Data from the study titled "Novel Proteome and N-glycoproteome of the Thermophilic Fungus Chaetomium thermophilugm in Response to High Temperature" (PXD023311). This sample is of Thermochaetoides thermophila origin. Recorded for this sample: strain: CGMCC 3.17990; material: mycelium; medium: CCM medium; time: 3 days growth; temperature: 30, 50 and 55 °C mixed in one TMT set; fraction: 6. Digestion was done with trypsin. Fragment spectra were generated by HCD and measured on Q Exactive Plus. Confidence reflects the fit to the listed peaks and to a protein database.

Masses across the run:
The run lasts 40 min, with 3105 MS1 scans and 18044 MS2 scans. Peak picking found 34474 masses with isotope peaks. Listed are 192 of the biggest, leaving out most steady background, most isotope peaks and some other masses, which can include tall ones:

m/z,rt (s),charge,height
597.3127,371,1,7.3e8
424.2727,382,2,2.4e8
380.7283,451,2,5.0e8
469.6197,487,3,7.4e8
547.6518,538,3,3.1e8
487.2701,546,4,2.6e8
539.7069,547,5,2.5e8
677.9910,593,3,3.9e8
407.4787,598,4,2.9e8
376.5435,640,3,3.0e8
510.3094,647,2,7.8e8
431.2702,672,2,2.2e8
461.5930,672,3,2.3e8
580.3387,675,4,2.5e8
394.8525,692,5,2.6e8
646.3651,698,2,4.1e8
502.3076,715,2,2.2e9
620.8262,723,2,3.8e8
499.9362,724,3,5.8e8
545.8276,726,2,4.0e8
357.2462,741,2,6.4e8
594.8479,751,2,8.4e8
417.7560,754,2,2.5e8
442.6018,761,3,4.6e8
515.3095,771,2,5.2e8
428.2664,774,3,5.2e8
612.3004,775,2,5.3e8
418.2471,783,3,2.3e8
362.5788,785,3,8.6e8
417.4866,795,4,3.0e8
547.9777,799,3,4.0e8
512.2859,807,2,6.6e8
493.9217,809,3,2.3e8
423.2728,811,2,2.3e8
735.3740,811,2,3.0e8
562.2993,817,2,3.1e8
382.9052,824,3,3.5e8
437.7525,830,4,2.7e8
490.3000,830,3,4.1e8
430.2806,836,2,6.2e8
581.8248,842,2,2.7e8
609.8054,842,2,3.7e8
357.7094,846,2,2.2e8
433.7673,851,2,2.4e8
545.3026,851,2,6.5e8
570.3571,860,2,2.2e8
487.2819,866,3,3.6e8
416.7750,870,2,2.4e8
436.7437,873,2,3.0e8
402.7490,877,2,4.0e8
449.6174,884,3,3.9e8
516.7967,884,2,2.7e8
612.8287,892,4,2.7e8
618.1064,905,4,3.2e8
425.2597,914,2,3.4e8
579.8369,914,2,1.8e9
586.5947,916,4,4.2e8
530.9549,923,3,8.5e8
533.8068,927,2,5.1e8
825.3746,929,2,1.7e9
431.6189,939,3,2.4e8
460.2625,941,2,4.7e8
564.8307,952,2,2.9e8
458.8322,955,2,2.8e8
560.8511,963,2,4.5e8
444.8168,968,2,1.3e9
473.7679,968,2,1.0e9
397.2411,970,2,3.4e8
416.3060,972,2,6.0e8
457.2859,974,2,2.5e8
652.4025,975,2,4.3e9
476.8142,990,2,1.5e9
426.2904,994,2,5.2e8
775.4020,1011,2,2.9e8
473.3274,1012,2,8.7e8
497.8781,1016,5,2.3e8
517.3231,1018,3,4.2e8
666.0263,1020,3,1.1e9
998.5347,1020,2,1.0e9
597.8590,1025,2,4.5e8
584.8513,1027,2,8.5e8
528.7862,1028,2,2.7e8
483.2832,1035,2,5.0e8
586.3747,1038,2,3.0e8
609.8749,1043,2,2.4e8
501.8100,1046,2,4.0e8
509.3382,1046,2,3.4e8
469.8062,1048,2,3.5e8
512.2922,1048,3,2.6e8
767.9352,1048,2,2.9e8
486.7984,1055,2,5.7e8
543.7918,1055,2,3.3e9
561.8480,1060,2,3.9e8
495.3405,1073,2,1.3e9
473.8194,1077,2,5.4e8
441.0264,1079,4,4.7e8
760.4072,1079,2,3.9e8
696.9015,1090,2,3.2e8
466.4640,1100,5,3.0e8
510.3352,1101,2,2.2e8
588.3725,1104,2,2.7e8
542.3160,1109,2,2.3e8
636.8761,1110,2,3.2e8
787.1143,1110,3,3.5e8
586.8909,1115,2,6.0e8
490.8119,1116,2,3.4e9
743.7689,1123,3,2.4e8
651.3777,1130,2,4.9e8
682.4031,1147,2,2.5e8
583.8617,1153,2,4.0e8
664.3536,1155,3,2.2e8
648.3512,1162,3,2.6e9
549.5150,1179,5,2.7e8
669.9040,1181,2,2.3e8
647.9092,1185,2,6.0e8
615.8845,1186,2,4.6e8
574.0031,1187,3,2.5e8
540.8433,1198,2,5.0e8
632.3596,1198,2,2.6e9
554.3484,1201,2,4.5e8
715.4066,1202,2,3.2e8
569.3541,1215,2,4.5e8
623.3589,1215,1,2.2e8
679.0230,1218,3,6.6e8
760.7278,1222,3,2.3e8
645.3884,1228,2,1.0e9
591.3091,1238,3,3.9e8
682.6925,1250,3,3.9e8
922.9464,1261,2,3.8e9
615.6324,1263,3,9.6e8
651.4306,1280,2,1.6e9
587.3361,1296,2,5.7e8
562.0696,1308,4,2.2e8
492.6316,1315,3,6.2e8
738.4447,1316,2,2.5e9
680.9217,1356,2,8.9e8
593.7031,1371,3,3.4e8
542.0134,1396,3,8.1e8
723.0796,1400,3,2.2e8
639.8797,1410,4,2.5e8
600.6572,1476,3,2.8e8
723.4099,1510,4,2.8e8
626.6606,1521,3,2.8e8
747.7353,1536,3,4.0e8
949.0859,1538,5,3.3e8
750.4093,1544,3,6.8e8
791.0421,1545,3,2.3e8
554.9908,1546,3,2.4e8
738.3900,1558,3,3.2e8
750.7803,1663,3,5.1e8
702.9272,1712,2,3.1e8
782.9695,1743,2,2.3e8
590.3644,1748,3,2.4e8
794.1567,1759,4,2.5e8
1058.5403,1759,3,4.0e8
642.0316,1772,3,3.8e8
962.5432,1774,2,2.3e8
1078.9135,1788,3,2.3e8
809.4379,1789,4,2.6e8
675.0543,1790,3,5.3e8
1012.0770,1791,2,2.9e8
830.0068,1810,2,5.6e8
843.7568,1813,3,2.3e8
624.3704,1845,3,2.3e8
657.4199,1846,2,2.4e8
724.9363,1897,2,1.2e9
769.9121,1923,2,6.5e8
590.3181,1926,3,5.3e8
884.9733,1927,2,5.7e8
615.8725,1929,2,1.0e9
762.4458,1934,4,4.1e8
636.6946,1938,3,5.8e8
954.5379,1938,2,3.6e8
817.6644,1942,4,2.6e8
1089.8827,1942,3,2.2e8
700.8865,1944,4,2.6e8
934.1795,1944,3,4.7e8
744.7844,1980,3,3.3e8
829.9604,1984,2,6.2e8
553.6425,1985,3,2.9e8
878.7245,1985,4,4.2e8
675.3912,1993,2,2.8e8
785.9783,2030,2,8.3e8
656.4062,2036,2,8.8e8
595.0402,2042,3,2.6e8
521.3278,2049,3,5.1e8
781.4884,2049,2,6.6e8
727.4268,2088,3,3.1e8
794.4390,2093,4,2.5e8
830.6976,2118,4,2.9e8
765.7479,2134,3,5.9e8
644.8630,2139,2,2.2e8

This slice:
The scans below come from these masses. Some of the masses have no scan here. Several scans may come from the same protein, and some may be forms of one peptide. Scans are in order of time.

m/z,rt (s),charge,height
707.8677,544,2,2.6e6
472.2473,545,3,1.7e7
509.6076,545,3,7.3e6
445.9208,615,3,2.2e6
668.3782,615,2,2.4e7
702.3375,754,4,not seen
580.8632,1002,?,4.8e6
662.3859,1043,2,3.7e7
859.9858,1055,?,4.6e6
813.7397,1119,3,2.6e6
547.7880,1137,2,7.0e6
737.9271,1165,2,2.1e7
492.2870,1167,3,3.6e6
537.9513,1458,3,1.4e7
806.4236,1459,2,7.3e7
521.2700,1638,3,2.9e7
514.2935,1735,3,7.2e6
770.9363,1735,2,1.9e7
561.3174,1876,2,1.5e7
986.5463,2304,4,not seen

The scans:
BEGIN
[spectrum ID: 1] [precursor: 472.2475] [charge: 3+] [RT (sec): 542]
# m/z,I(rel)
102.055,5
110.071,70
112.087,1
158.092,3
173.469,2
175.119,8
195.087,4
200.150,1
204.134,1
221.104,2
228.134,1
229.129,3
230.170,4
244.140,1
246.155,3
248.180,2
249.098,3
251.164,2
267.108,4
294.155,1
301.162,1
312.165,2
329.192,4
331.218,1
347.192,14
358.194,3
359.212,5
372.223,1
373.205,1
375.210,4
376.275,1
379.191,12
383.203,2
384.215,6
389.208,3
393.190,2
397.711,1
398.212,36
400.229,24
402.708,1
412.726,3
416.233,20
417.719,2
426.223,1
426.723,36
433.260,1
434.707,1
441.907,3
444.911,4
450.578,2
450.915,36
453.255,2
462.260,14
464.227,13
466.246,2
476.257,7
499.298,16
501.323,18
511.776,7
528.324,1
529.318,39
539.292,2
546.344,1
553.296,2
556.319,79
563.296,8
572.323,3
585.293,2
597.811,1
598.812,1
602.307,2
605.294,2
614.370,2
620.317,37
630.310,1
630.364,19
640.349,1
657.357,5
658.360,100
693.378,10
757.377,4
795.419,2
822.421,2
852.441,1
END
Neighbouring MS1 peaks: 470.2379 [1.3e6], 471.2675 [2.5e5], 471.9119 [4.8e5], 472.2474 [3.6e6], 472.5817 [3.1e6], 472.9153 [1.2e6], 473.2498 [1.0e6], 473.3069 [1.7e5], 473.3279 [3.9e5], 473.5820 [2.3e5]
Peak identities: 175.119 -> y1+ +R, 246.155 -> y2+ +A, 393.190 -> y3+ +M(ox), 464.227 -> y4+ +A, 563.296 -> y5+ +V, 620.317 -> y6+ +G, 757.377 -> y7+ +H, 379.191 -> y7++, 359.212 -> b1+ +(tmt)-E, 416.233 -> b2+ +G, 529.318 -> b3+ +I, 658.360 -> b4+ +E, 795.419 -> b5+ +H, 398.212 -> b5++, 852.441 -> b6+ +G, 426.723 -> b6++, 476.257 -> b7++ +V, 511.776 -> b8++ +A, 585.293 -> b9++ +M(ox), 158.092 -> y1-NH3+, 229.129 -> y2-NH3+, 329.192 -> y3-CH4SO+, 400.229 -> y4-CH4SO+, 499.298 -> y5-CH4SO+, 556.319 -> y6-CH4SO+, 693.378 -> y7-CH4SO+, 347.192 -> y7-CH4SO++, 822.421 -> y8-CH4SO+, 434.707 -> y8-H2O++, 640.349 -> b4-H2O+, 389.208 -> b5-H2O++, 417.719 -> b6-H2O++, 331.218 -> a1+, 501.323 -> a3+, 630.364 -> a4+, 450.915 -> precursor-CH4SO+++, 466.246 -> precursor-H2O+++, 195.087 -> int HG, 228.134 -> int GVA, 249.098 -> int EH-H2O, 267.108 -> int EH, 294.155 -> int HGV, 102.055 -> immonium E, 110.071 -> immonium H, 112.087 -> immonium R-NH3, 230.170 -> intact tag
Best match: (tmt)-EGIEHGVAM(ox)AR (secure, 99%)
From: MICOS complex subunit (CTHT_0053080, G0SDV0, Chaetomium thermophilum)

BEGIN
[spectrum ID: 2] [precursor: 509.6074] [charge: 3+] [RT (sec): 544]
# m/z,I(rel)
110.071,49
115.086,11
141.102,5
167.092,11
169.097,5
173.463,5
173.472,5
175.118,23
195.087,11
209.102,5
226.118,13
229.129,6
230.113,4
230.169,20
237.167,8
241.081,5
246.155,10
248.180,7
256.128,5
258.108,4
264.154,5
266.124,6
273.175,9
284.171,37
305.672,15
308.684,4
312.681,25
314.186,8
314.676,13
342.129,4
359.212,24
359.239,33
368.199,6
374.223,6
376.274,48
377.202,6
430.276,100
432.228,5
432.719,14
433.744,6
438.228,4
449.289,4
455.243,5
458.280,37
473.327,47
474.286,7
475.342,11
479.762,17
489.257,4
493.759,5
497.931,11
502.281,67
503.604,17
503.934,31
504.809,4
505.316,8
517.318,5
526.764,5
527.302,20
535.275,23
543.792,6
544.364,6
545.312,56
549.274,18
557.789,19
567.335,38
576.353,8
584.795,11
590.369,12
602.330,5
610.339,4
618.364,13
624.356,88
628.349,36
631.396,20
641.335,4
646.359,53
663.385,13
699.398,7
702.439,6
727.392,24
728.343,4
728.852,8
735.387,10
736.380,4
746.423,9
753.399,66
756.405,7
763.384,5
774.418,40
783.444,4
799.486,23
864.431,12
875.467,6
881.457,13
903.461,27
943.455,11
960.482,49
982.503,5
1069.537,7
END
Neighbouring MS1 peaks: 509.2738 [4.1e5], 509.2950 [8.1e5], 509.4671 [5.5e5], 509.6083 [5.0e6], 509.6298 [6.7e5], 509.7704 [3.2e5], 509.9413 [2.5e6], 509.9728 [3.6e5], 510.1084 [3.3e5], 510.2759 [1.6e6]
Peak identities: 175.118 -> y1+ +R, 246.155 -> y2+ +A, 359.239 -> y3+ +L, 430.276 -> y4+ +A, 567.335 -> y5+ +H, 284.171 -> y5++, 624.356 -> y6+ +G, 312.681 -> y6++, 753.399 -> y7+ +E, 377.202 -> y7++, 881.457 -> y8+ +Q, 982.503 -> y9+ +T, 1069.537 -> y10+ +S, 535.275 -> y10++, 359.212 -> b1+ +(tmt)-E, 458.280 -> b2+ +V, 545.312 -> b3+ +S, 646.359 -> b4+ +T, 774.418 -> b5+ +Q, 903.461 -> b6+ +E, 960.482 -> b7+ +G, 549.274 -> b8++ +H, 584.795 -> b9++ +A, 641.335 -> b10++ +L, 229.129 -> y2-NH3+, 735.387 -> y7-H2O+, 368.199 -> y7-H2O++, 864.431 -> y8-NH3+, 432.228 -> y8-H2O++, 432.719 -> y8-NH3++, 526.764 -> y10-NH3++, 527.302 -> b3-H2O+, 628.349 -> b4-H2O+, 756.405 -> b5-H2O+, 943.455 -> b7-NH3+, 517.318 -> a3+, 618.364 -> a4+, 746.423 -> a5+, 875.467 -> a6+, 503.604 -> precursor-H2O+++, 503.934 -> precursor-NH3+++, 167.092 -> int GH-CO, 195.087 -> int GH, 209.102 -> int HA, 230.113 -> int TQ, 258.108 -> int QE, 266.124 -> int GHA, 110.071 -> immonium H, 230.169 -> intact tag
Best match: (tmt)-EVSTQEGHALAR (secure, 99%)
From: Ras-like protein (CTHT_0051640, G0SDF9, Chaetomium thermophilum)
Likely co-fragmented peptide: (tmt)-GSQPQPASAPK(tmt) (3+, m/z 509.29): 374.223 -> b2+, 376.274 -> y1+, 473.327 -> y2+, 502.281 -> b3+, 544.364 -> y3+, 631.396 -> y4+, 727.392 -> b5+, 799.486 -> y6+

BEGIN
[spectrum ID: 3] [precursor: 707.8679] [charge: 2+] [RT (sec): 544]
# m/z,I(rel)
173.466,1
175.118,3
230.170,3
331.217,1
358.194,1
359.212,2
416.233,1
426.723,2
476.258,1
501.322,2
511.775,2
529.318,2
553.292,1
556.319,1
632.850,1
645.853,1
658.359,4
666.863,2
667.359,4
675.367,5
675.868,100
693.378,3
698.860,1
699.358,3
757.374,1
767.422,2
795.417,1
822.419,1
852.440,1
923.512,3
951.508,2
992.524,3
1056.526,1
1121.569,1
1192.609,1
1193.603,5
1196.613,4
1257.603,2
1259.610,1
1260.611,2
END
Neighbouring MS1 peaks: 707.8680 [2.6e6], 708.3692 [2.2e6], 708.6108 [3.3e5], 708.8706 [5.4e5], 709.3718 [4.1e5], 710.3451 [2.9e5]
The same neutral mass as scan 1, in a different charge state and at about the same time. Shared peaks include that scan's b4+, b5+, b6+, b6++, b7++, b8++, y1+ and y7+.
Peak identities: 175.118 -> y1+ +R, 757.374 -> y7+, 1056.526 -> y10+ +GIE, 359.212 -> b1+ +(tmt)-E, 416.233 -> b2+ +G, 529.318 -> b3+ +I, 658.359 -> b4+ +E, 795.417 -> b5+ +H, 852.440 -> b6+ +G, 426.723 -> b6++, 951.508 -> b7+ +V, 476.258 -> b7++, 511.775 -> b8++ +A, 556.319 -> y6-CH4SO+, 693.378 -> y7-CH4SO+, 822.419 -> y8-CH4SO+, 992.524 -> y10-CH4SO+, 331.217 -> a1+, 501.322 -> a3+, 767.422 -> a5+, 923.512 -> a7+, 675.868 -> precursor-CH4SO++, 698.860 -> precursor-H2O++, 699.358 -> precursor-NH3++, 230.170 -> intact tag
Best match: (tmt)-EGIEHGVAM(ox)AR (secure, 99%)
From: MICOS complex subunit (CTHT_0053080, G0SDV0, Chaetomium thermophilum)

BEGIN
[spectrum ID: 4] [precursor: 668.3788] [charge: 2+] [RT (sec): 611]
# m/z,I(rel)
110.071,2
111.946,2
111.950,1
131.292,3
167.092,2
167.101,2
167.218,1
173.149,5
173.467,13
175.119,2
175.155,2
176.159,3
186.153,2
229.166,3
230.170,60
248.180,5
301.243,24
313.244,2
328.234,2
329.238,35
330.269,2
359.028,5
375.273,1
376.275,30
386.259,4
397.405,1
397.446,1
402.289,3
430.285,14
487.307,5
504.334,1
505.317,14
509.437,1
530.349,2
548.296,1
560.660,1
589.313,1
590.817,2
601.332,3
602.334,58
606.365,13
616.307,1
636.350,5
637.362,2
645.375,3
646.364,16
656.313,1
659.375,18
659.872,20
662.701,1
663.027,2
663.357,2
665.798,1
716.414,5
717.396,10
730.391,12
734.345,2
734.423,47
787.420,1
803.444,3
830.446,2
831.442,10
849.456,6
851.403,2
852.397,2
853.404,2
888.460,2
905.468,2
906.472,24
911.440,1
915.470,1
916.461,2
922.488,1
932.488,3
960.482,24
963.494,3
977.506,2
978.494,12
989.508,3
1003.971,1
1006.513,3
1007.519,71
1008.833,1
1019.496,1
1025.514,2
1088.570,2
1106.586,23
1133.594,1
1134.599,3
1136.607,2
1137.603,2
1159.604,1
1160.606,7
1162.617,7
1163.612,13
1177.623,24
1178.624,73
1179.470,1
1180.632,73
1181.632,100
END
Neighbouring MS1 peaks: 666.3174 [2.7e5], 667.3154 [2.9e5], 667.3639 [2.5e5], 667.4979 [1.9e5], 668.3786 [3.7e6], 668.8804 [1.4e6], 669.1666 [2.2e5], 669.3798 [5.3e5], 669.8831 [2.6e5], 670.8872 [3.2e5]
Peak identities: 376.275 -> y1+ +K(tmt), 505.317 -> y2+ +E, 606.365 -> y3+ +T, 734.423 -> y4+ +Q, 849.456 -> y5+ +D, 906.472 -> y6+ +G, 1007.519 -> y7+ +T, 329.238 -> b1+ +(tmt)-V, 430.285 -> b2+ +T, 487.307 -> b3+ +G, 602.334 -> b4+ +D, 730.391 -> b5+ +Q, 831.442 -> b6+ +T, 960.482 -> b7+ +E, 716.414 -> y4-H2O+, 717.396 -> y4-NH3+, 888.460 -> y6-H2O+, 989.508 -> y7-H2O+, 301.243 -> a1+, 402.289 -> a2+, 803.444 -> a6+, 932.488 -> a7+, 659.375 -> precursor-H2O++, 230.170 -> intact tag, 659.872 -> precursor-H2O++ M+1
Best match: (tmt)-VTGDQTEK(tmt) (secure, 99%)
From: serine--tRNA ligase (CTHT_0028030, G0S7G2, Chaetomium thermophilum)

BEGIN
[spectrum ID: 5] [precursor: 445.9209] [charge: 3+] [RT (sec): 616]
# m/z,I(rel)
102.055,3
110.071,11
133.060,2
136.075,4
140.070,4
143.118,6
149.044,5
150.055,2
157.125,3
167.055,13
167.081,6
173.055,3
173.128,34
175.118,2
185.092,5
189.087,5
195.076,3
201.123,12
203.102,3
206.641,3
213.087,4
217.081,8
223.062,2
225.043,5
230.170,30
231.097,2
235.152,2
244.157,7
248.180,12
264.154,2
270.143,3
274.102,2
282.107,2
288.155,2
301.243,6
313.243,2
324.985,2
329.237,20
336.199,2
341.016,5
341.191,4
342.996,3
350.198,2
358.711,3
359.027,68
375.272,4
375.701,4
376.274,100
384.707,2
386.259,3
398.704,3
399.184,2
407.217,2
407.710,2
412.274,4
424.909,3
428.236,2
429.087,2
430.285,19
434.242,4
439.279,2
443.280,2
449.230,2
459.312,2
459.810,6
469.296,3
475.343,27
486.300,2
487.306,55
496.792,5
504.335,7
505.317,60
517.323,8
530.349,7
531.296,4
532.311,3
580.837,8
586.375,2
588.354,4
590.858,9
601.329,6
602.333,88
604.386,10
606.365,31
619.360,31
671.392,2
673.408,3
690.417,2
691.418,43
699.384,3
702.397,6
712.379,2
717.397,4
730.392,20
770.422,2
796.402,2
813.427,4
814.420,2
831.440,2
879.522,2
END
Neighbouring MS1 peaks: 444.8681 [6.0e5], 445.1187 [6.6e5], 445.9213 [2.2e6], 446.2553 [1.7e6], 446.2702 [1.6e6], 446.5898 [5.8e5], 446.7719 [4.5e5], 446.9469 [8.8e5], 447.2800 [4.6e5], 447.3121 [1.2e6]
Same neutral mass as scan 4, in a different charge state and at about the same time. The peaks in common include scan 4's b2+, b3+, b4+, b5+, b6+, y1+, y2+ and y3+.
Peak identities: 376.274 -> y1+ +K(tmt), 505.317 -> y2+ +E, 606.365 -> y3+ +T, 329.237 -> b1+ +(tmt)-V, 430.285 -> b2+ +T, 487.306 -> b3+ +G, 602.333 -> b4+ +D, 730.392 -> b5+ +Q, 831.440 -> b6+ +T, 244.157 -> y2-H2O++, 588.354 -> y3-H2O+, 717.397 -> y4-NH3+, 358.711 -> y4-H2O++, 412.274 -> b2-H2O+, 469.296 -> b3-H2O+, 712.379 -> b5-H2O+, 813.427 -> b6-H2O+, 814.420 -> b6-NH3+, 301.243 -> a1+, 459.312 -> a3+, 702.397 -> a5+, 173.055 -> int GD, 203.102 -> int TE-CO, 213.087 -> int TE-H2O, 231.097 -> int TE, 274.102 -> int TGD, 102.055 -> immonium E, 230.170 -> intact tag
Best match: (tmt)-VTGDQTEK(tmt) (secure, 99%)
From: serine--tRNA ligase (CTHT_0028030, G0S7G2, Chaetomium thermophilum)

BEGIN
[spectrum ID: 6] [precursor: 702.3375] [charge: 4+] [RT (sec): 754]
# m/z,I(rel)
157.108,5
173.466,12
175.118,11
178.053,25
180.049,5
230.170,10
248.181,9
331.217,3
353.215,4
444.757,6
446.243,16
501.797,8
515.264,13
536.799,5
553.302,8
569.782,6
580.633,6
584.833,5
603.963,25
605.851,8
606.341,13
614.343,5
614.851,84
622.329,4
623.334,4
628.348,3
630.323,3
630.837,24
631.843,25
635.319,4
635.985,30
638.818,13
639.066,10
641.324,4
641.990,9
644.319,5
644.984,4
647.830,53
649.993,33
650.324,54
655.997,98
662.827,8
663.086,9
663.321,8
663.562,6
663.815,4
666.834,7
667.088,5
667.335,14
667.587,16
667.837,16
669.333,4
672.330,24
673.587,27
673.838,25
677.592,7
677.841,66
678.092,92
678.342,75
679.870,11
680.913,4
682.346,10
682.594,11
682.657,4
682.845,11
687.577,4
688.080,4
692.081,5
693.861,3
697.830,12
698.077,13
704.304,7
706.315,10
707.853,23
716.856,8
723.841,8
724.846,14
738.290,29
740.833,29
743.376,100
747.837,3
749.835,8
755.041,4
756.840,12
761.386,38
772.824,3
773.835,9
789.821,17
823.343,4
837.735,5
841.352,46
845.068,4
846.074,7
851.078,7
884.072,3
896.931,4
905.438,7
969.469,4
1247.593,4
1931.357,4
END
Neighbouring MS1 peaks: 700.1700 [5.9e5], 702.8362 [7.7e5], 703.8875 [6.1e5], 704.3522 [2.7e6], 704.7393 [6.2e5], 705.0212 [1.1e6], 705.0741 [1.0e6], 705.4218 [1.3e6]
Peak identities: no ion series assigned
Best match: no confident match

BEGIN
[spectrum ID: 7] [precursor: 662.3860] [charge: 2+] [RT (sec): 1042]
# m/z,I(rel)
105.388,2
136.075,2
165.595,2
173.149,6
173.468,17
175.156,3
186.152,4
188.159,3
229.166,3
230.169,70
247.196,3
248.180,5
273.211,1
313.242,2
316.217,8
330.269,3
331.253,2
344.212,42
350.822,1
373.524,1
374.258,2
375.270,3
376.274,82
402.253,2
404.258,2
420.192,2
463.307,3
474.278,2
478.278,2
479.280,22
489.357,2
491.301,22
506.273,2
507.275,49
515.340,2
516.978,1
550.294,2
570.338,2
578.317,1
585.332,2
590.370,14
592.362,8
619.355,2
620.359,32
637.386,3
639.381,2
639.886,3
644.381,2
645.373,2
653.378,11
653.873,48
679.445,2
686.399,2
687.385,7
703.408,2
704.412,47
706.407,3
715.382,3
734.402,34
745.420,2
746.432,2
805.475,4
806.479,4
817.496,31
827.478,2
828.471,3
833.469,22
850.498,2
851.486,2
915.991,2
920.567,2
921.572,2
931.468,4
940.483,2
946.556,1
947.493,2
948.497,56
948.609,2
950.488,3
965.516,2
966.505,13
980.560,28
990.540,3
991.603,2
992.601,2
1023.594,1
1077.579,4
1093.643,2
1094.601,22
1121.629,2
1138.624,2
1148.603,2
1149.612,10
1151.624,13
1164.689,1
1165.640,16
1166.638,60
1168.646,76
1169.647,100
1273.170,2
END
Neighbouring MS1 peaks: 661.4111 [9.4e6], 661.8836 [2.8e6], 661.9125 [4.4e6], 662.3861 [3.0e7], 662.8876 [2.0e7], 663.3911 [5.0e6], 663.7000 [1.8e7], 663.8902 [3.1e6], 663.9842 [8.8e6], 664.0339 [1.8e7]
Peak identities: 376.274 -> y1+ +K(tmt), 491.301 -> y2+ +D, 590.370 -> y3+ +V, 704.412 -> y4+ +N, 817.496 -> y5+ +I, 980.560 -> y6+ +Y, 344.212 -> b1+ +(tmt)-N, 507.275 -> b2+ +Y, 620.359 -> b3+ +I, 734.402 -> b4+ +N, 833.469 -> b5+ +V, 948.497 -> b6+ +D, 474.278 -> y2-NH3+, 686.399 -> y4-H2O+, 687.385 -> y4-NH3+, 931.468 -> b6-NH3+, 316.217 -> a1+, 479.280 -> a2+, 592.362 -> a3+, 706.407 -> a4+, 805.475 -> a5+, 653.378 -> precursor-H2O++, 653.873 -> precursor-NH3++, 136.075 -> immonium Y, 230.169 -> intact tag, 806.479 -> a5+ M+1
Best match: (tmt)-NYINVDK(tmt) (secure, 99%)
From: Ras-like protein (CTHT_0051640, G0SDF9, Chaetomium thermophilum)

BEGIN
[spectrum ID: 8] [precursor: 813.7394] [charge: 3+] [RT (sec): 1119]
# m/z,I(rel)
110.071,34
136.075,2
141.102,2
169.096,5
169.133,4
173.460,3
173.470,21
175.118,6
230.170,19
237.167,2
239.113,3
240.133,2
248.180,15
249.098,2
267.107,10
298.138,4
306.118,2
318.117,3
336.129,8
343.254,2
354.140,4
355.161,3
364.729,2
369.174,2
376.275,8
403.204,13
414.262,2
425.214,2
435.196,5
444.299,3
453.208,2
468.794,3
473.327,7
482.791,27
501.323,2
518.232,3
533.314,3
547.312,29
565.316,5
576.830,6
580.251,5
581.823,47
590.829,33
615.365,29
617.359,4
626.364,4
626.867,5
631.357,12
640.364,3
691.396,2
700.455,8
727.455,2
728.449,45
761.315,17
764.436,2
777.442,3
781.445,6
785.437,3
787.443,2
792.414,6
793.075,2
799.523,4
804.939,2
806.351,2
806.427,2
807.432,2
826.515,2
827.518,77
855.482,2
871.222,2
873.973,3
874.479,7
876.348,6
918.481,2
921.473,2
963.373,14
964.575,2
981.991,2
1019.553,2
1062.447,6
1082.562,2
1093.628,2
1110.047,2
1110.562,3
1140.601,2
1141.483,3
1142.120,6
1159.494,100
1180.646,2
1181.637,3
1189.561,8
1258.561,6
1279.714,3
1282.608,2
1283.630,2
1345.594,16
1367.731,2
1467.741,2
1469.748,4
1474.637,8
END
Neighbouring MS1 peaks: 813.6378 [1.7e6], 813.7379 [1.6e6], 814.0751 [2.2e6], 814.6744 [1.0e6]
Peak identities: 175.118 -> y1+ +R, 403.204 -> y3+ +NN, 518.232 -> y4+ +D, 761.315 -> y6+ +NE, 876.348 -> y7+ +D, 963.373 -> y8+ +S, 1062.447 -> y9+ +V, 1159.494 -> y10+ +P, 580.251 -> y10++, 1258.561 -> y11+ +V, 1345.594 -> y12+ +S, 1474.637 -> y13+ +E, 806.351 -> y14++ +H, 444.299 -> b2+ +(tmt)-TI, 501.323 -> b3+ +G, 615.365 -> b4+ +N, 728.449 -> b5+ +I, 827.518 -> b6+ +V, 964.575 -> b7+ +H, 482.791 -> b7++, 547.312 -> b8++ +E, 1180.646 -> b9+ +S, 590.829 -> b9++, 1279.714 -> b10+ +V, 640.364 -> b10++, 1141.483 -> y10-H2O+, 581.823 -> b9-H2O++, 631.357 -> b10-H2O++, 473.327 -> a3+, 700.455 -> a5+, 799.523 -> a6+, 239.113 -> int HE-CO, 249.098 -> int HE-H2O, 267.107 -> int HE, 336.129 -> int HES-H2O, 354.140 -> int HES, 453.208 -> int VHES, 110.071 -> immonium H, 230.170 -> intact tag
Best match: (tmt)-TIGNIVHESVPVSDNEDNNR isolated at M+1 (secure, 98%)
From: serine--tRNA ligase (CTHT_0028030, G0S7G2, Chaetomium thermophilum)

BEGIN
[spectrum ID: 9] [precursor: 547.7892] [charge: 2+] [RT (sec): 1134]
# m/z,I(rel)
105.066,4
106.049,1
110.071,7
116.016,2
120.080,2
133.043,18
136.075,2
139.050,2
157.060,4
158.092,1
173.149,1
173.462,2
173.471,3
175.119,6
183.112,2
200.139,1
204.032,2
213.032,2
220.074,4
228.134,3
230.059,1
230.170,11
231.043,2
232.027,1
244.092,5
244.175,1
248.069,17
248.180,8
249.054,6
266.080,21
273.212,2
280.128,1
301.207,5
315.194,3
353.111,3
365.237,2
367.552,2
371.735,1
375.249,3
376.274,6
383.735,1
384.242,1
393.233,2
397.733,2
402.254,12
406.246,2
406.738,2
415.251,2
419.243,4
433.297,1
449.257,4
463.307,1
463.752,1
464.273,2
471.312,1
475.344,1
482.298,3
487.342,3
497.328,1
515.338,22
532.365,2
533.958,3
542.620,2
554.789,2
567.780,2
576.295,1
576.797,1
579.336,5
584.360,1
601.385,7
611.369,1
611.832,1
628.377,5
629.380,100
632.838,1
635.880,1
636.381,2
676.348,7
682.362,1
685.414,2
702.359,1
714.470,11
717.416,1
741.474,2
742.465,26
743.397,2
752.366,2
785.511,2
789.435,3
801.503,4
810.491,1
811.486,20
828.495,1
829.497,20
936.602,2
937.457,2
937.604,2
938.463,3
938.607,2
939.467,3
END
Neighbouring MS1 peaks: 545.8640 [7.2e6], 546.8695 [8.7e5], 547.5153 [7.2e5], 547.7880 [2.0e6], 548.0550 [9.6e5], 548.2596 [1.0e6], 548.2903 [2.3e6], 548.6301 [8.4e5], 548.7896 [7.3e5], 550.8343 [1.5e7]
Peak identities: 106.049 -> y1+ +S, 266.080 -> y2+ +C(cam), 353.111 -> y3+ +S, 301.207 -> b1+ +(tmt)-A, 402.254 -> b2+ +T, 515.338 -> b3+ +L, 629.380 -> b4+ +N, 742.465 -> b5+ +I, 829.497 -> b6+ +S, 248.069 -> y2-H2O+, 384.242 -> b2-H2O+, 497.328 -> b3-H2O+, 611.369 -> b4-H2O+, 811.486 -> b6-H2O+, 273.212 -> a1+, 487.342 -> a3+, 601.385 -> a4+, 714.470 -> a5+, 801.503 -> a6+, 200.139 -> int LN-CO, 228.134 -> int LN, 133.043 -> immonium C(cam), 230.170 -> intact tag
Best match: (tmt)-ATLNISC(cam)S (secure, 99%)
From: V-type proton ATPase proteolipid subunit (CTHT_0066820, G0SGM1, Chaetomium thermophilum)

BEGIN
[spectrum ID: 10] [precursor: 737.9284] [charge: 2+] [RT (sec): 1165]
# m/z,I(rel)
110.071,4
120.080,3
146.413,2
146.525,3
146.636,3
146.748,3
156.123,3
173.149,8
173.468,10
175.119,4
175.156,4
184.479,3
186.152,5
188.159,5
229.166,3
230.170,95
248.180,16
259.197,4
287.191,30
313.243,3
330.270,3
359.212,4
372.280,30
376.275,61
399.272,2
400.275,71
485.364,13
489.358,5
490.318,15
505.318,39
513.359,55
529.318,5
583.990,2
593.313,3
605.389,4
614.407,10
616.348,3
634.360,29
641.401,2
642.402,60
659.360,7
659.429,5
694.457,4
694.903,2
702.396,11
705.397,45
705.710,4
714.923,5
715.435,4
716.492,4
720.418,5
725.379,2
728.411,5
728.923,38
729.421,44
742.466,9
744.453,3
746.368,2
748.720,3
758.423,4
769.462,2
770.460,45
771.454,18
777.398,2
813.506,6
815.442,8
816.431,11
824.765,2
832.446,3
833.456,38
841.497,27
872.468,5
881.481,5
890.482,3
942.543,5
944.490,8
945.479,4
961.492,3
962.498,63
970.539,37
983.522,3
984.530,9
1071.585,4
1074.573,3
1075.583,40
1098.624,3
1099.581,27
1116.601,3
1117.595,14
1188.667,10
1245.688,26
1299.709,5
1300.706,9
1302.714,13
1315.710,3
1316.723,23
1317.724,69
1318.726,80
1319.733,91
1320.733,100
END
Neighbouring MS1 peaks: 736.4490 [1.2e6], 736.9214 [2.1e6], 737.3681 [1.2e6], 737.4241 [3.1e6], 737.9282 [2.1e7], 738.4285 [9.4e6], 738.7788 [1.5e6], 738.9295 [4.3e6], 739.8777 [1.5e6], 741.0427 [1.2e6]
Peak identities: 376.275 -> y1+ +K(tmt), 505.318 -> y2+ +E, 634.360 -> y3+ +E, 705.397 -> y4+ +A, 833.456 -> y5+ +Q, 962.498 -> y6+ +E, 1075.583 -> y7+ +I, 1188.667 -> y8+ +L, 287.191 -> b1+ +(tmt)-G, 400.275 -> b2+ +L, 513.359 -> b3+ +I, 642.402 -> b4+ +E, 770.460 -> b5+ +Q, 841.497 -> b6+ +A, 970.539 -> b7+ +E, 1099.581 -> b8+ +E, 616.348 -> y3-H2O+, 815.442 -> y5-H2O+, 816.431 -> y5-NH3+, 944.490 -> y6-H2O+, 945.479 -> y6-NH3+, 259.197 -> a1+, 372.280 -> a2+, 485.364 -> a3+, 614.407 -> a4+, 742.466 -> a5+, 813.506 -> a6+, 942.543 -> a7+, 1071.585 -> a8+, 728.923 -> precursor-H2O++, 729.421 -> precursor-NH3++, 230.170 -> intact tag
Best match: (tmt)-GLIEQAEEK(tmt) (secure, 99%)
From: Uncharacterized protein (CTHT_0048350, G0SAZ6, Chaetomium thermophilum)

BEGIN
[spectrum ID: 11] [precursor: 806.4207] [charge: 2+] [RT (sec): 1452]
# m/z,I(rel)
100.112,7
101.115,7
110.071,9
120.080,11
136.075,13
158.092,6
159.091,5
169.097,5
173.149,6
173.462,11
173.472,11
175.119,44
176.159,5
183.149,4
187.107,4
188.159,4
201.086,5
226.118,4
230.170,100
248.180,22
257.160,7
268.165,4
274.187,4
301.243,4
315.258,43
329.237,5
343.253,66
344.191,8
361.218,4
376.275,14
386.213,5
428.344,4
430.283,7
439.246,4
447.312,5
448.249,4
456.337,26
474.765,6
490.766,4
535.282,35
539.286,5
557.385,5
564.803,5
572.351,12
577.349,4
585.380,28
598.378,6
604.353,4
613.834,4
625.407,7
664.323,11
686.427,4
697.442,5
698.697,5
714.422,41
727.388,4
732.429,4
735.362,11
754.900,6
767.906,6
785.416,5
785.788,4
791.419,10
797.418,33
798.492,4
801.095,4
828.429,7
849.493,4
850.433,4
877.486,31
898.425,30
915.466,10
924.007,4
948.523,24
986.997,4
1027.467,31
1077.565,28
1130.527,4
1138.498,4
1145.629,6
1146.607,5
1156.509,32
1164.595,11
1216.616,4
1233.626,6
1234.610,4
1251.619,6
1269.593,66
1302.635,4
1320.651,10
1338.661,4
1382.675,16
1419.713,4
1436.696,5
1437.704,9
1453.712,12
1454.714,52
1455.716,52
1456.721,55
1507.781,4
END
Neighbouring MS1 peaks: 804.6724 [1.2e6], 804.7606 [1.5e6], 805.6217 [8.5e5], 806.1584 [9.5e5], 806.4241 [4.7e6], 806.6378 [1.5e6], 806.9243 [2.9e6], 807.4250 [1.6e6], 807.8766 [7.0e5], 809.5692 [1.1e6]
Peak identities: 175.119 -> y1+ +R, 274.187 -> y2+ +V, 361.218 -> y3+ +S, 448.249 -> y4+ +S, 535.282 -> y5+ +S, 664.323 -> y6+ +E, 735.362 -> y7+ +A, 898.425 -> y8+ +Y, 1027.467 -> y9+ +E, 1156.509 -> y10+ +E, 1269.593 -> y11+ +L, 343.253 -> b1+ +(tmt)-I, 456.337 -> b2+ +L, 585.380 -> b3+ +E, 714.422 -> b4+ +E, 877.486 -> b5+ +Y, 948.523 -> b6+ +A, 1077.565 -> b7+ +E, 1164.595 -> b8+ +S, 1251.619 -> b9+ +S, 1338.661 -> b10+ +S, 158.092 -> y1-NH3+, 257.160 -> y2-NH3+, 344.191 -> y3-NH3+, 1138.498 -> y10-H2O+, 1233.626 -> b9-H2O+, 1320.651 -> b10-H2O+, 1419.713 -> b11-H2O+, 315.258 -> a1+, 428.344 -> a2+, 557.385 -> a3+, 686.427 -> a4+, 849.493 -> a5+, 797.418 -> precursor-H2O++, 169.097 -> int SV-H2O, 187.107 -> int SV, 201.086 -> int AE, 136.075 -> immonium Y, 230.170 -> intact tag
Best match: (tmt)-ILEEYAESSSVR (secure, 99%)
From: Altered inheritance of mitochondria protein 41 (AIM41, G0S860, Chaetomium thermophilum)

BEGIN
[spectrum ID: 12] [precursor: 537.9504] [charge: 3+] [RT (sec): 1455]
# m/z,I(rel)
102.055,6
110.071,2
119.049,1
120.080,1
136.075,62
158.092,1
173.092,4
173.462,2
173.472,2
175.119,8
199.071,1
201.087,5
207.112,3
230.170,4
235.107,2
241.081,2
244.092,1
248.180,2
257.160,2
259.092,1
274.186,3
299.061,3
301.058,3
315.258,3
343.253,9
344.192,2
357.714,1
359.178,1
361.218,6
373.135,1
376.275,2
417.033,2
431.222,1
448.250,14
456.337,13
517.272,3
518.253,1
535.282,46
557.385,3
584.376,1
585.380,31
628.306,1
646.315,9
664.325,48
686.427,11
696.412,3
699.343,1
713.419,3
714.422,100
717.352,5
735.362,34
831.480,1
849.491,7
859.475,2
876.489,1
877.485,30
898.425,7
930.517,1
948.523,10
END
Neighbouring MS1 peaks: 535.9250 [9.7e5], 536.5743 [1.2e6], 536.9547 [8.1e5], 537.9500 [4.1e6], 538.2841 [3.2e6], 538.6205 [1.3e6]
Same neutral mass as scan 11, at another charge and at about the same time. The peaks in common include that scan's y1+, y2+, y3+, y4+, y5+, y6+, y7+ and y8+.
Peak identities: 175.119 -> y1+ +R, 274.186 -> y2+ +V, 361.218 -> y3+ +S, 448.250 -> y4+ +S, 535.282 -> y5+ +S, 664.325 -> y6+ +E, 735.362 -> y7+ +A, 898.425 -> y8+ +Y, 343.253 -> b1+ +(tmt)-I, 456.337 -> b2+ +L, 585.380 -> b3+ +E, 714.422 -> b4+ +E, 877.485 -> b5+ +Y, 948.523 -> b6+ +A, 158.092 -> y1-NH3+, 257.160 -> y2-NH3+, 344.192 -> y3-NH3+, 431.222 -> y4-NH3+, 517.272 -> y5-H2O+, 518.253 -> y5-NH3+, 646.315 -> y6-H2O+, 717.352 -> y7-H2O+, 359.178 -> y7-H2O++, 696.412 -> b4-H2O+, 859.475 -> b5-H2O+, 930.517 -> b6-H2O+, 315.258 -> a1+, 557.385 -> a3+, 686.427 -> a4+, 849.491 -> a5+, 173.092 -> int AE-CO, 201.087 -> int AE, 207.112 -> int YA-CO, 235.107 -> int YA, 241.081 -> int EE-H2O, 259.092 -> int EE, 102.055 -> immonium E, 136.075 -> immonium Y, 230.170 -> intact tag
Best match: (tmt)-ILEEYAESSSVR (secure, 99%)
From: Altered inheritance of mitochondria protein 41 (AIM41, G0S860, Chaetomium thermophilum)

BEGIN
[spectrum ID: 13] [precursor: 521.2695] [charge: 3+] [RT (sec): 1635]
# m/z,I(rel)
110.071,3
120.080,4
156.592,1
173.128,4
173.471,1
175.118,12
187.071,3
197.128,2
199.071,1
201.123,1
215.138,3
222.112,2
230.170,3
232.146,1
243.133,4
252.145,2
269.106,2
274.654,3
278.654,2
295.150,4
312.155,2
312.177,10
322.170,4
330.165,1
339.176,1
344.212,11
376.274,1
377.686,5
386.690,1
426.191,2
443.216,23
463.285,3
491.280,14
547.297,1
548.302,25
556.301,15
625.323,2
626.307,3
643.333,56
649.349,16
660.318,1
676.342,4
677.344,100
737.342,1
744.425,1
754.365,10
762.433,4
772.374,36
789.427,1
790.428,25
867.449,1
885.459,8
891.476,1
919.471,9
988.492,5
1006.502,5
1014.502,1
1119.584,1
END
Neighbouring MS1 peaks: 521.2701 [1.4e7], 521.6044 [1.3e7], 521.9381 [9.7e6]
Peak identities: 175.118 -> y1+ +R, 312.177 -> y2+ +H, 156.592 -> y2++, 443.216 -> y3+ +M, 222.112 -> y3++, 556.301 -> y4+ +L, 278.654 -> y4++, 643.333 -> y5+ +S, 322.170 -> y5++, 772.374 -> y6+ +E, 386.690 -> y6++, 885.459 -> y7+ +L, 1014.502 -> y8+ +E, 344.212 -> b1+ +(tmt)-N, 491.280 -> b2+ +F, 548.302 -> b3+ +G, 677.344 -> b4+ +E, 790.428 -> b5+ +L, 919.471 -> b6+ +E, 1006.502 -> b7+ +S, 1119.584 -> b8+ +L, 295.150 -> y2-NH3+, 426.191 -> y3-NH3+, 625.323 -> y5-H2O+, 626.307 -> y5-NH3+, 754.365 -> y6-H2O+, 377.686 -> y6-H2O++, 867.449 -> y7-H2O+, 660.318 -> b4-NH3+, 988.492 -> b7-H2O+, 463.285 -> a2+, 649.349 -> a4+, 762.433 -> a5+, 891.476 -> a6+, 173.128 -> int SL-CO, 187.071 -> int GE, 201.123 -> int SL, 215.138 -> int EL-CO, 243.133 -> int EL, 269.106 -> int MH, 312.155 -> int LES-H2O, 330.165 -> int LES, 110.071 -> immonium H, 120.080 -> immonium F, 230.170 -> intact tag
Best match: (tmt)-NFGELESLMHR (secure, 99%)
From: 1,3-beta-glucanosyltransferase (CTHT_0035460, G0S6S8, Chaetomium thermophilum)

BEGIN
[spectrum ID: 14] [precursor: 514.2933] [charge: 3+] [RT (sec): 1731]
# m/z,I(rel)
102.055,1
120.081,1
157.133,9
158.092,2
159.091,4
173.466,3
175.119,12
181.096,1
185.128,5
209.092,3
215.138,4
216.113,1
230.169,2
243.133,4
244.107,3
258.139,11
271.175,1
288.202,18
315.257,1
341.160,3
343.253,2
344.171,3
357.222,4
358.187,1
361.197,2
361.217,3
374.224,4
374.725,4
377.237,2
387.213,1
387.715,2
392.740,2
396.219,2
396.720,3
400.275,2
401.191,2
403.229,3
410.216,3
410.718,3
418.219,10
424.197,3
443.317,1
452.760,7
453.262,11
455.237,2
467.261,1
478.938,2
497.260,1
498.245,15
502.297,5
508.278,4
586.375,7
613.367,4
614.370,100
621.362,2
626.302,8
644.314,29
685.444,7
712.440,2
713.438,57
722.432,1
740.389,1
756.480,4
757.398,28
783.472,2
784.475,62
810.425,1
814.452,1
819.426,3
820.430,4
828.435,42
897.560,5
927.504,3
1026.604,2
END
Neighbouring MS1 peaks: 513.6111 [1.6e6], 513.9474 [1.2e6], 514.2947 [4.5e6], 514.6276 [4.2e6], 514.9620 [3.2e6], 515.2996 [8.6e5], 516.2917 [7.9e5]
Peak identities: 175.119 -> y1+ +R, 361.197 -> y2+ +W, 418.219 -> y3+ +G, 258.139 -> y4++ +P, 644.314 -> y5+ +E, 757.398 -> y6+ +I, 828.435 -> y7+ +A, 927.504 -> y8+ +V, 343.253 -> b1+ +(tmt)-L, 400.275 -> b2+ +G, 614.370 -> b4+ +DV, 713.438 -> b5+ +V, 784.475 -> b6+ +A, 897.560 -> b7+ +I, 1026.604 -> b8+ +E, 158.092 -> y1-NH3+, 344.171 -> y2-NH3+, 401.191 -> y3-NH3+, 497.260 -> y4-H2O+, 498.245 -> y4-NH3+, 626.302 -> y5-H2O+, 810.425 -> y7-H2O+, 315.257 -> a1+, 586.375 -> a4+, 685.444 -> a5+, 756.480 -> a6+, 157.133 -> int AI-CO, 185.128 -> int AI, 215.138 -> int IE-CO, 216.113 -> int GW-CO, 243.133 -> int IE, 244.107 -> int GW, 341.160 -> int PGW, 102.055 -> immonium E, 159.091 -> immonium W, 230.169 -> intact tag
Best match: (tmt)-LGDVVAIEPGWR (secure, 99%)
From: Uncharacterized protein (CTHT_0048350, G0SAZ6, Chaetomium thermophilum)

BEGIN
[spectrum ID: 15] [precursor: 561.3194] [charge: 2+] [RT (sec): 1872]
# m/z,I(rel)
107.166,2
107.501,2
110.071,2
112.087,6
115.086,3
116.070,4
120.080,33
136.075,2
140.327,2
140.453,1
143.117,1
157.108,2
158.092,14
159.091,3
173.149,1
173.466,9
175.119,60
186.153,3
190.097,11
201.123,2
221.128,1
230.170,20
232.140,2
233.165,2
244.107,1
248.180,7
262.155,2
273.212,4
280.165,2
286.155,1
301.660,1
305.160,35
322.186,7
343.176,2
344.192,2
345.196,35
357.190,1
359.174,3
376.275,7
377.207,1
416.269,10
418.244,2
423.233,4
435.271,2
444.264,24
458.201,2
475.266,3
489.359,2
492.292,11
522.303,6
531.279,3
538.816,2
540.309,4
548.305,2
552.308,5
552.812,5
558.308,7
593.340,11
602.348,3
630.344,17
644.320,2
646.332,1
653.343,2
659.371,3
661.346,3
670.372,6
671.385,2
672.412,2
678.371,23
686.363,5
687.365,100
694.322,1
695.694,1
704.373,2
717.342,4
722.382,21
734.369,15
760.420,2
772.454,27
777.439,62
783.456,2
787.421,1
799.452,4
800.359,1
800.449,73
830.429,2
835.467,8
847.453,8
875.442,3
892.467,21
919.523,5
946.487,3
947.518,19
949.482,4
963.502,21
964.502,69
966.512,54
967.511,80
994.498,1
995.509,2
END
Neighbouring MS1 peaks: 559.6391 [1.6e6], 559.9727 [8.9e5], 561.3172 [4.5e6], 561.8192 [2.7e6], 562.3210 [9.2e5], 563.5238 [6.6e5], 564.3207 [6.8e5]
Peak identities: 175.119 -> y1+ +R, 322.186 -> y2+ +F, 435.271 -> y3+ +I, 492.292 -> y4+ +G, 678.371 -> y5+ +W, 777.439 -> y6+ +V, 345.196 -> b1+ +(tmt)-D, 444.264 -> b2+ +V, 630.344 -> b3+ +W, 687.365 -> b4+ +G, 800.449 -> b5+ +I, 947.518 -> b6+ +F, 157.108 -> y1-H2O+, 158.092 -> y1-NH3+, 305.160 -> y2-NH3+, 418.244 -> y3-NH3+, 475.266 -> y4-NH3+, 661.346 -> y5-NH3+, 760.420 -> y6-NH3+, 416.269 -> a2+, 602.348 -> a3+, 659.371 -> a4+, 772.454 -> a5+, 919.523 -> a6+, 552.308 -> precursor-H2O++, 244.107 -> int WG, 286.155 -> int VW, 343.176 -> int VWG, 357.190 -> int WGI, 112.087 -> immonium R-NH3, 120.080 -> immonium F, 159.091 -> immonium W, 230.170 -> intact tag, 552.812 -> precursor-H2O++ M+1
Best match: (tmt)-DVWGIFR (secure, 99%)
From: serine--tRNA ligase (CTHT_0028030, G0S7G2, Chaetomium thermophilum)

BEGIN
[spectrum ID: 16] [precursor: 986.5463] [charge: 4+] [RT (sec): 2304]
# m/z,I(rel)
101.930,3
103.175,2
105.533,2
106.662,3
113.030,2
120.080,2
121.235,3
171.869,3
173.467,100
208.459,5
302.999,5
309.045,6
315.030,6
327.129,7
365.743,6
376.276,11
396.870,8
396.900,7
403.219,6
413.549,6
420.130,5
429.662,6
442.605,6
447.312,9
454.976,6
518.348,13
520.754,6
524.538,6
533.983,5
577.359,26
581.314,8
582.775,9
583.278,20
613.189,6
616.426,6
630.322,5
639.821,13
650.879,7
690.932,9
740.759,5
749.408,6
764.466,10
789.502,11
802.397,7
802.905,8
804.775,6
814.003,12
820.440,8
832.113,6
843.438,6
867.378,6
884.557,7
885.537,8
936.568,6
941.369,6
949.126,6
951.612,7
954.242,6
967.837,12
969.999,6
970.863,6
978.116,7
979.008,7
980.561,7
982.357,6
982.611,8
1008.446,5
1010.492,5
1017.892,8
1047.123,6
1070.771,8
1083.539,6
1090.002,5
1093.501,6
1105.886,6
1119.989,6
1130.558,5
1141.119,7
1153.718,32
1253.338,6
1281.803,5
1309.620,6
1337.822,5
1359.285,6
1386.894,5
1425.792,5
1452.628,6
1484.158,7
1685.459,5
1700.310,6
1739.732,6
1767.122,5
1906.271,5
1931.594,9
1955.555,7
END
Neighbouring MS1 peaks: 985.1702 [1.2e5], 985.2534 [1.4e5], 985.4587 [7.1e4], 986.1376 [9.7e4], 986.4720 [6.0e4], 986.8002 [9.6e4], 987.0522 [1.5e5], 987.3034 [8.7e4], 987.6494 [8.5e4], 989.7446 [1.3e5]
Peak identities: 376.276 -> y1+ +K(tmt), 447.312 -> y2+ +A, 518.348 -> y3+ +A, 789.502 -> y6+ +SAL, 1153.718 -> y10+, 577.359 -> y10++, 581.314 -> b3+ +(tmt)-TSY, 749.408 -> b5+ +PA, 820.440 -> b6+ +A
Best match: (tmt)-TSYPAAC(cam)NALETLLVQDTALTTLLPPVASALAAK(tmt) (uncertain, 60%); alternatively something else (uncertain, 40%)
From: glutamate-5-semialdehyde dehydrogenase (CTHT_0051500, G0SDE5, Chaetomium thermophilum), if the peptide is right

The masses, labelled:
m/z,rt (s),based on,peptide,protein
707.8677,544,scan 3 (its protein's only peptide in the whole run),(tmt)-EGIEHGVAM(ox)AR,MICOS complex subunit (G0SDV0) (rests on one peptide)
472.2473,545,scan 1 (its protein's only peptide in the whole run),(tmt)-EGIEHGVAM(ox)AR,MICOS complex subunit (G0SDV0) (rests on one peptide)
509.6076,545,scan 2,(tmt)-EVSTQEGHALAR,Ras-like protein (G0SDF9)
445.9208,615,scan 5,(tmt)-VTGDQTEK(tmt),serine--tRNA ligase (G0S7G2)
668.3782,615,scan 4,(tmt)-VTGDQTEK(tmt),serine--tRNA ligase (G0S7G2)
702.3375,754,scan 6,unlabelled,-
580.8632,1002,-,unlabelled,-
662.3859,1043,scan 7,(tmt)-NYINVDK(tmt),Ras-like protein (G0SDF9)
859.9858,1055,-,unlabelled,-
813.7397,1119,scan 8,(tmt)-TIGNIVHESVPVSDNEDNNR isolated at M+1,serine--tRNA ligase (G0S7G2)
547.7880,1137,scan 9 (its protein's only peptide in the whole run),(tmt)-ATLNISC(cam)S,V-type proton ATPase proteolipid subunit (G0SGM1) (rests on one peptide)
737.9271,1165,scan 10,(tmt)-GLIEQAEEK(tmt),Uncharacterized protein (G0SAZ6)
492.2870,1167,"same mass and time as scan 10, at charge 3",(tmt)-GLIEQAEEK(tmt),Uncharacterized protein (G0SAZ6)
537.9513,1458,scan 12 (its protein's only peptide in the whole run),(tmt)-ILEEYAESSSVR,AIM41 (rests on one peptide)
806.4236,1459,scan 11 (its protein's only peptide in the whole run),(tmt)-ILEEYAESSSVR,AIM41 (rests on one peptide)
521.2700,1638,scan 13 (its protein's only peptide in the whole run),(tmt)-NFGELESLMHR,"1,3-beta-glucanosyltransferase (G0S6S8) (rests on one peptide)"
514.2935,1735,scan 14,(tmt)-LGDVVAIEPGWR,Uncharacterized protein (G0SAZ6)
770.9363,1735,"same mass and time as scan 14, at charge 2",(tmt)-LGDVVAIEPGWR,Uncharacterized protein (G0SAZ6)
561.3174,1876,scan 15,(tmt)-DVWGIFR,serine--tRNA ligase (G0S7G2)
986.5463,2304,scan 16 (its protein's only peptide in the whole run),(tmt)-TSYPAAC(cam)NALETLLVQDTALTTLLPPVASALAAK(tmt) (uncertain),"glutamate-5-semialdehyde dehydrogenase (G0SDE5), if the peptide is right (rests on one peptide)"

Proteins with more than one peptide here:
- Scans 2 and 7: 2 peptides of Ras-like protein (CTHT_0051640, G0SDF9, Chaetomium thermophilum). These scans cover residues 145-156 and 169-175 of its 233 residues.
- Scans 4, 5, 8 and 15: 3 peptides of serine--tRNA ligase (CTHT_0028030, G0S7G2, Chaetomium thermophilum). These scans cover residues 97-116, 216-223 and 268-274 of its 439 residues.
- Scans 10 and 14: 2 peptides of Uncharacterized protein (CTHT_0048350, G0SAZ6, Chaetomium thermophilum). These scans cover residues 70-81 and 161-169 of its 183 residues.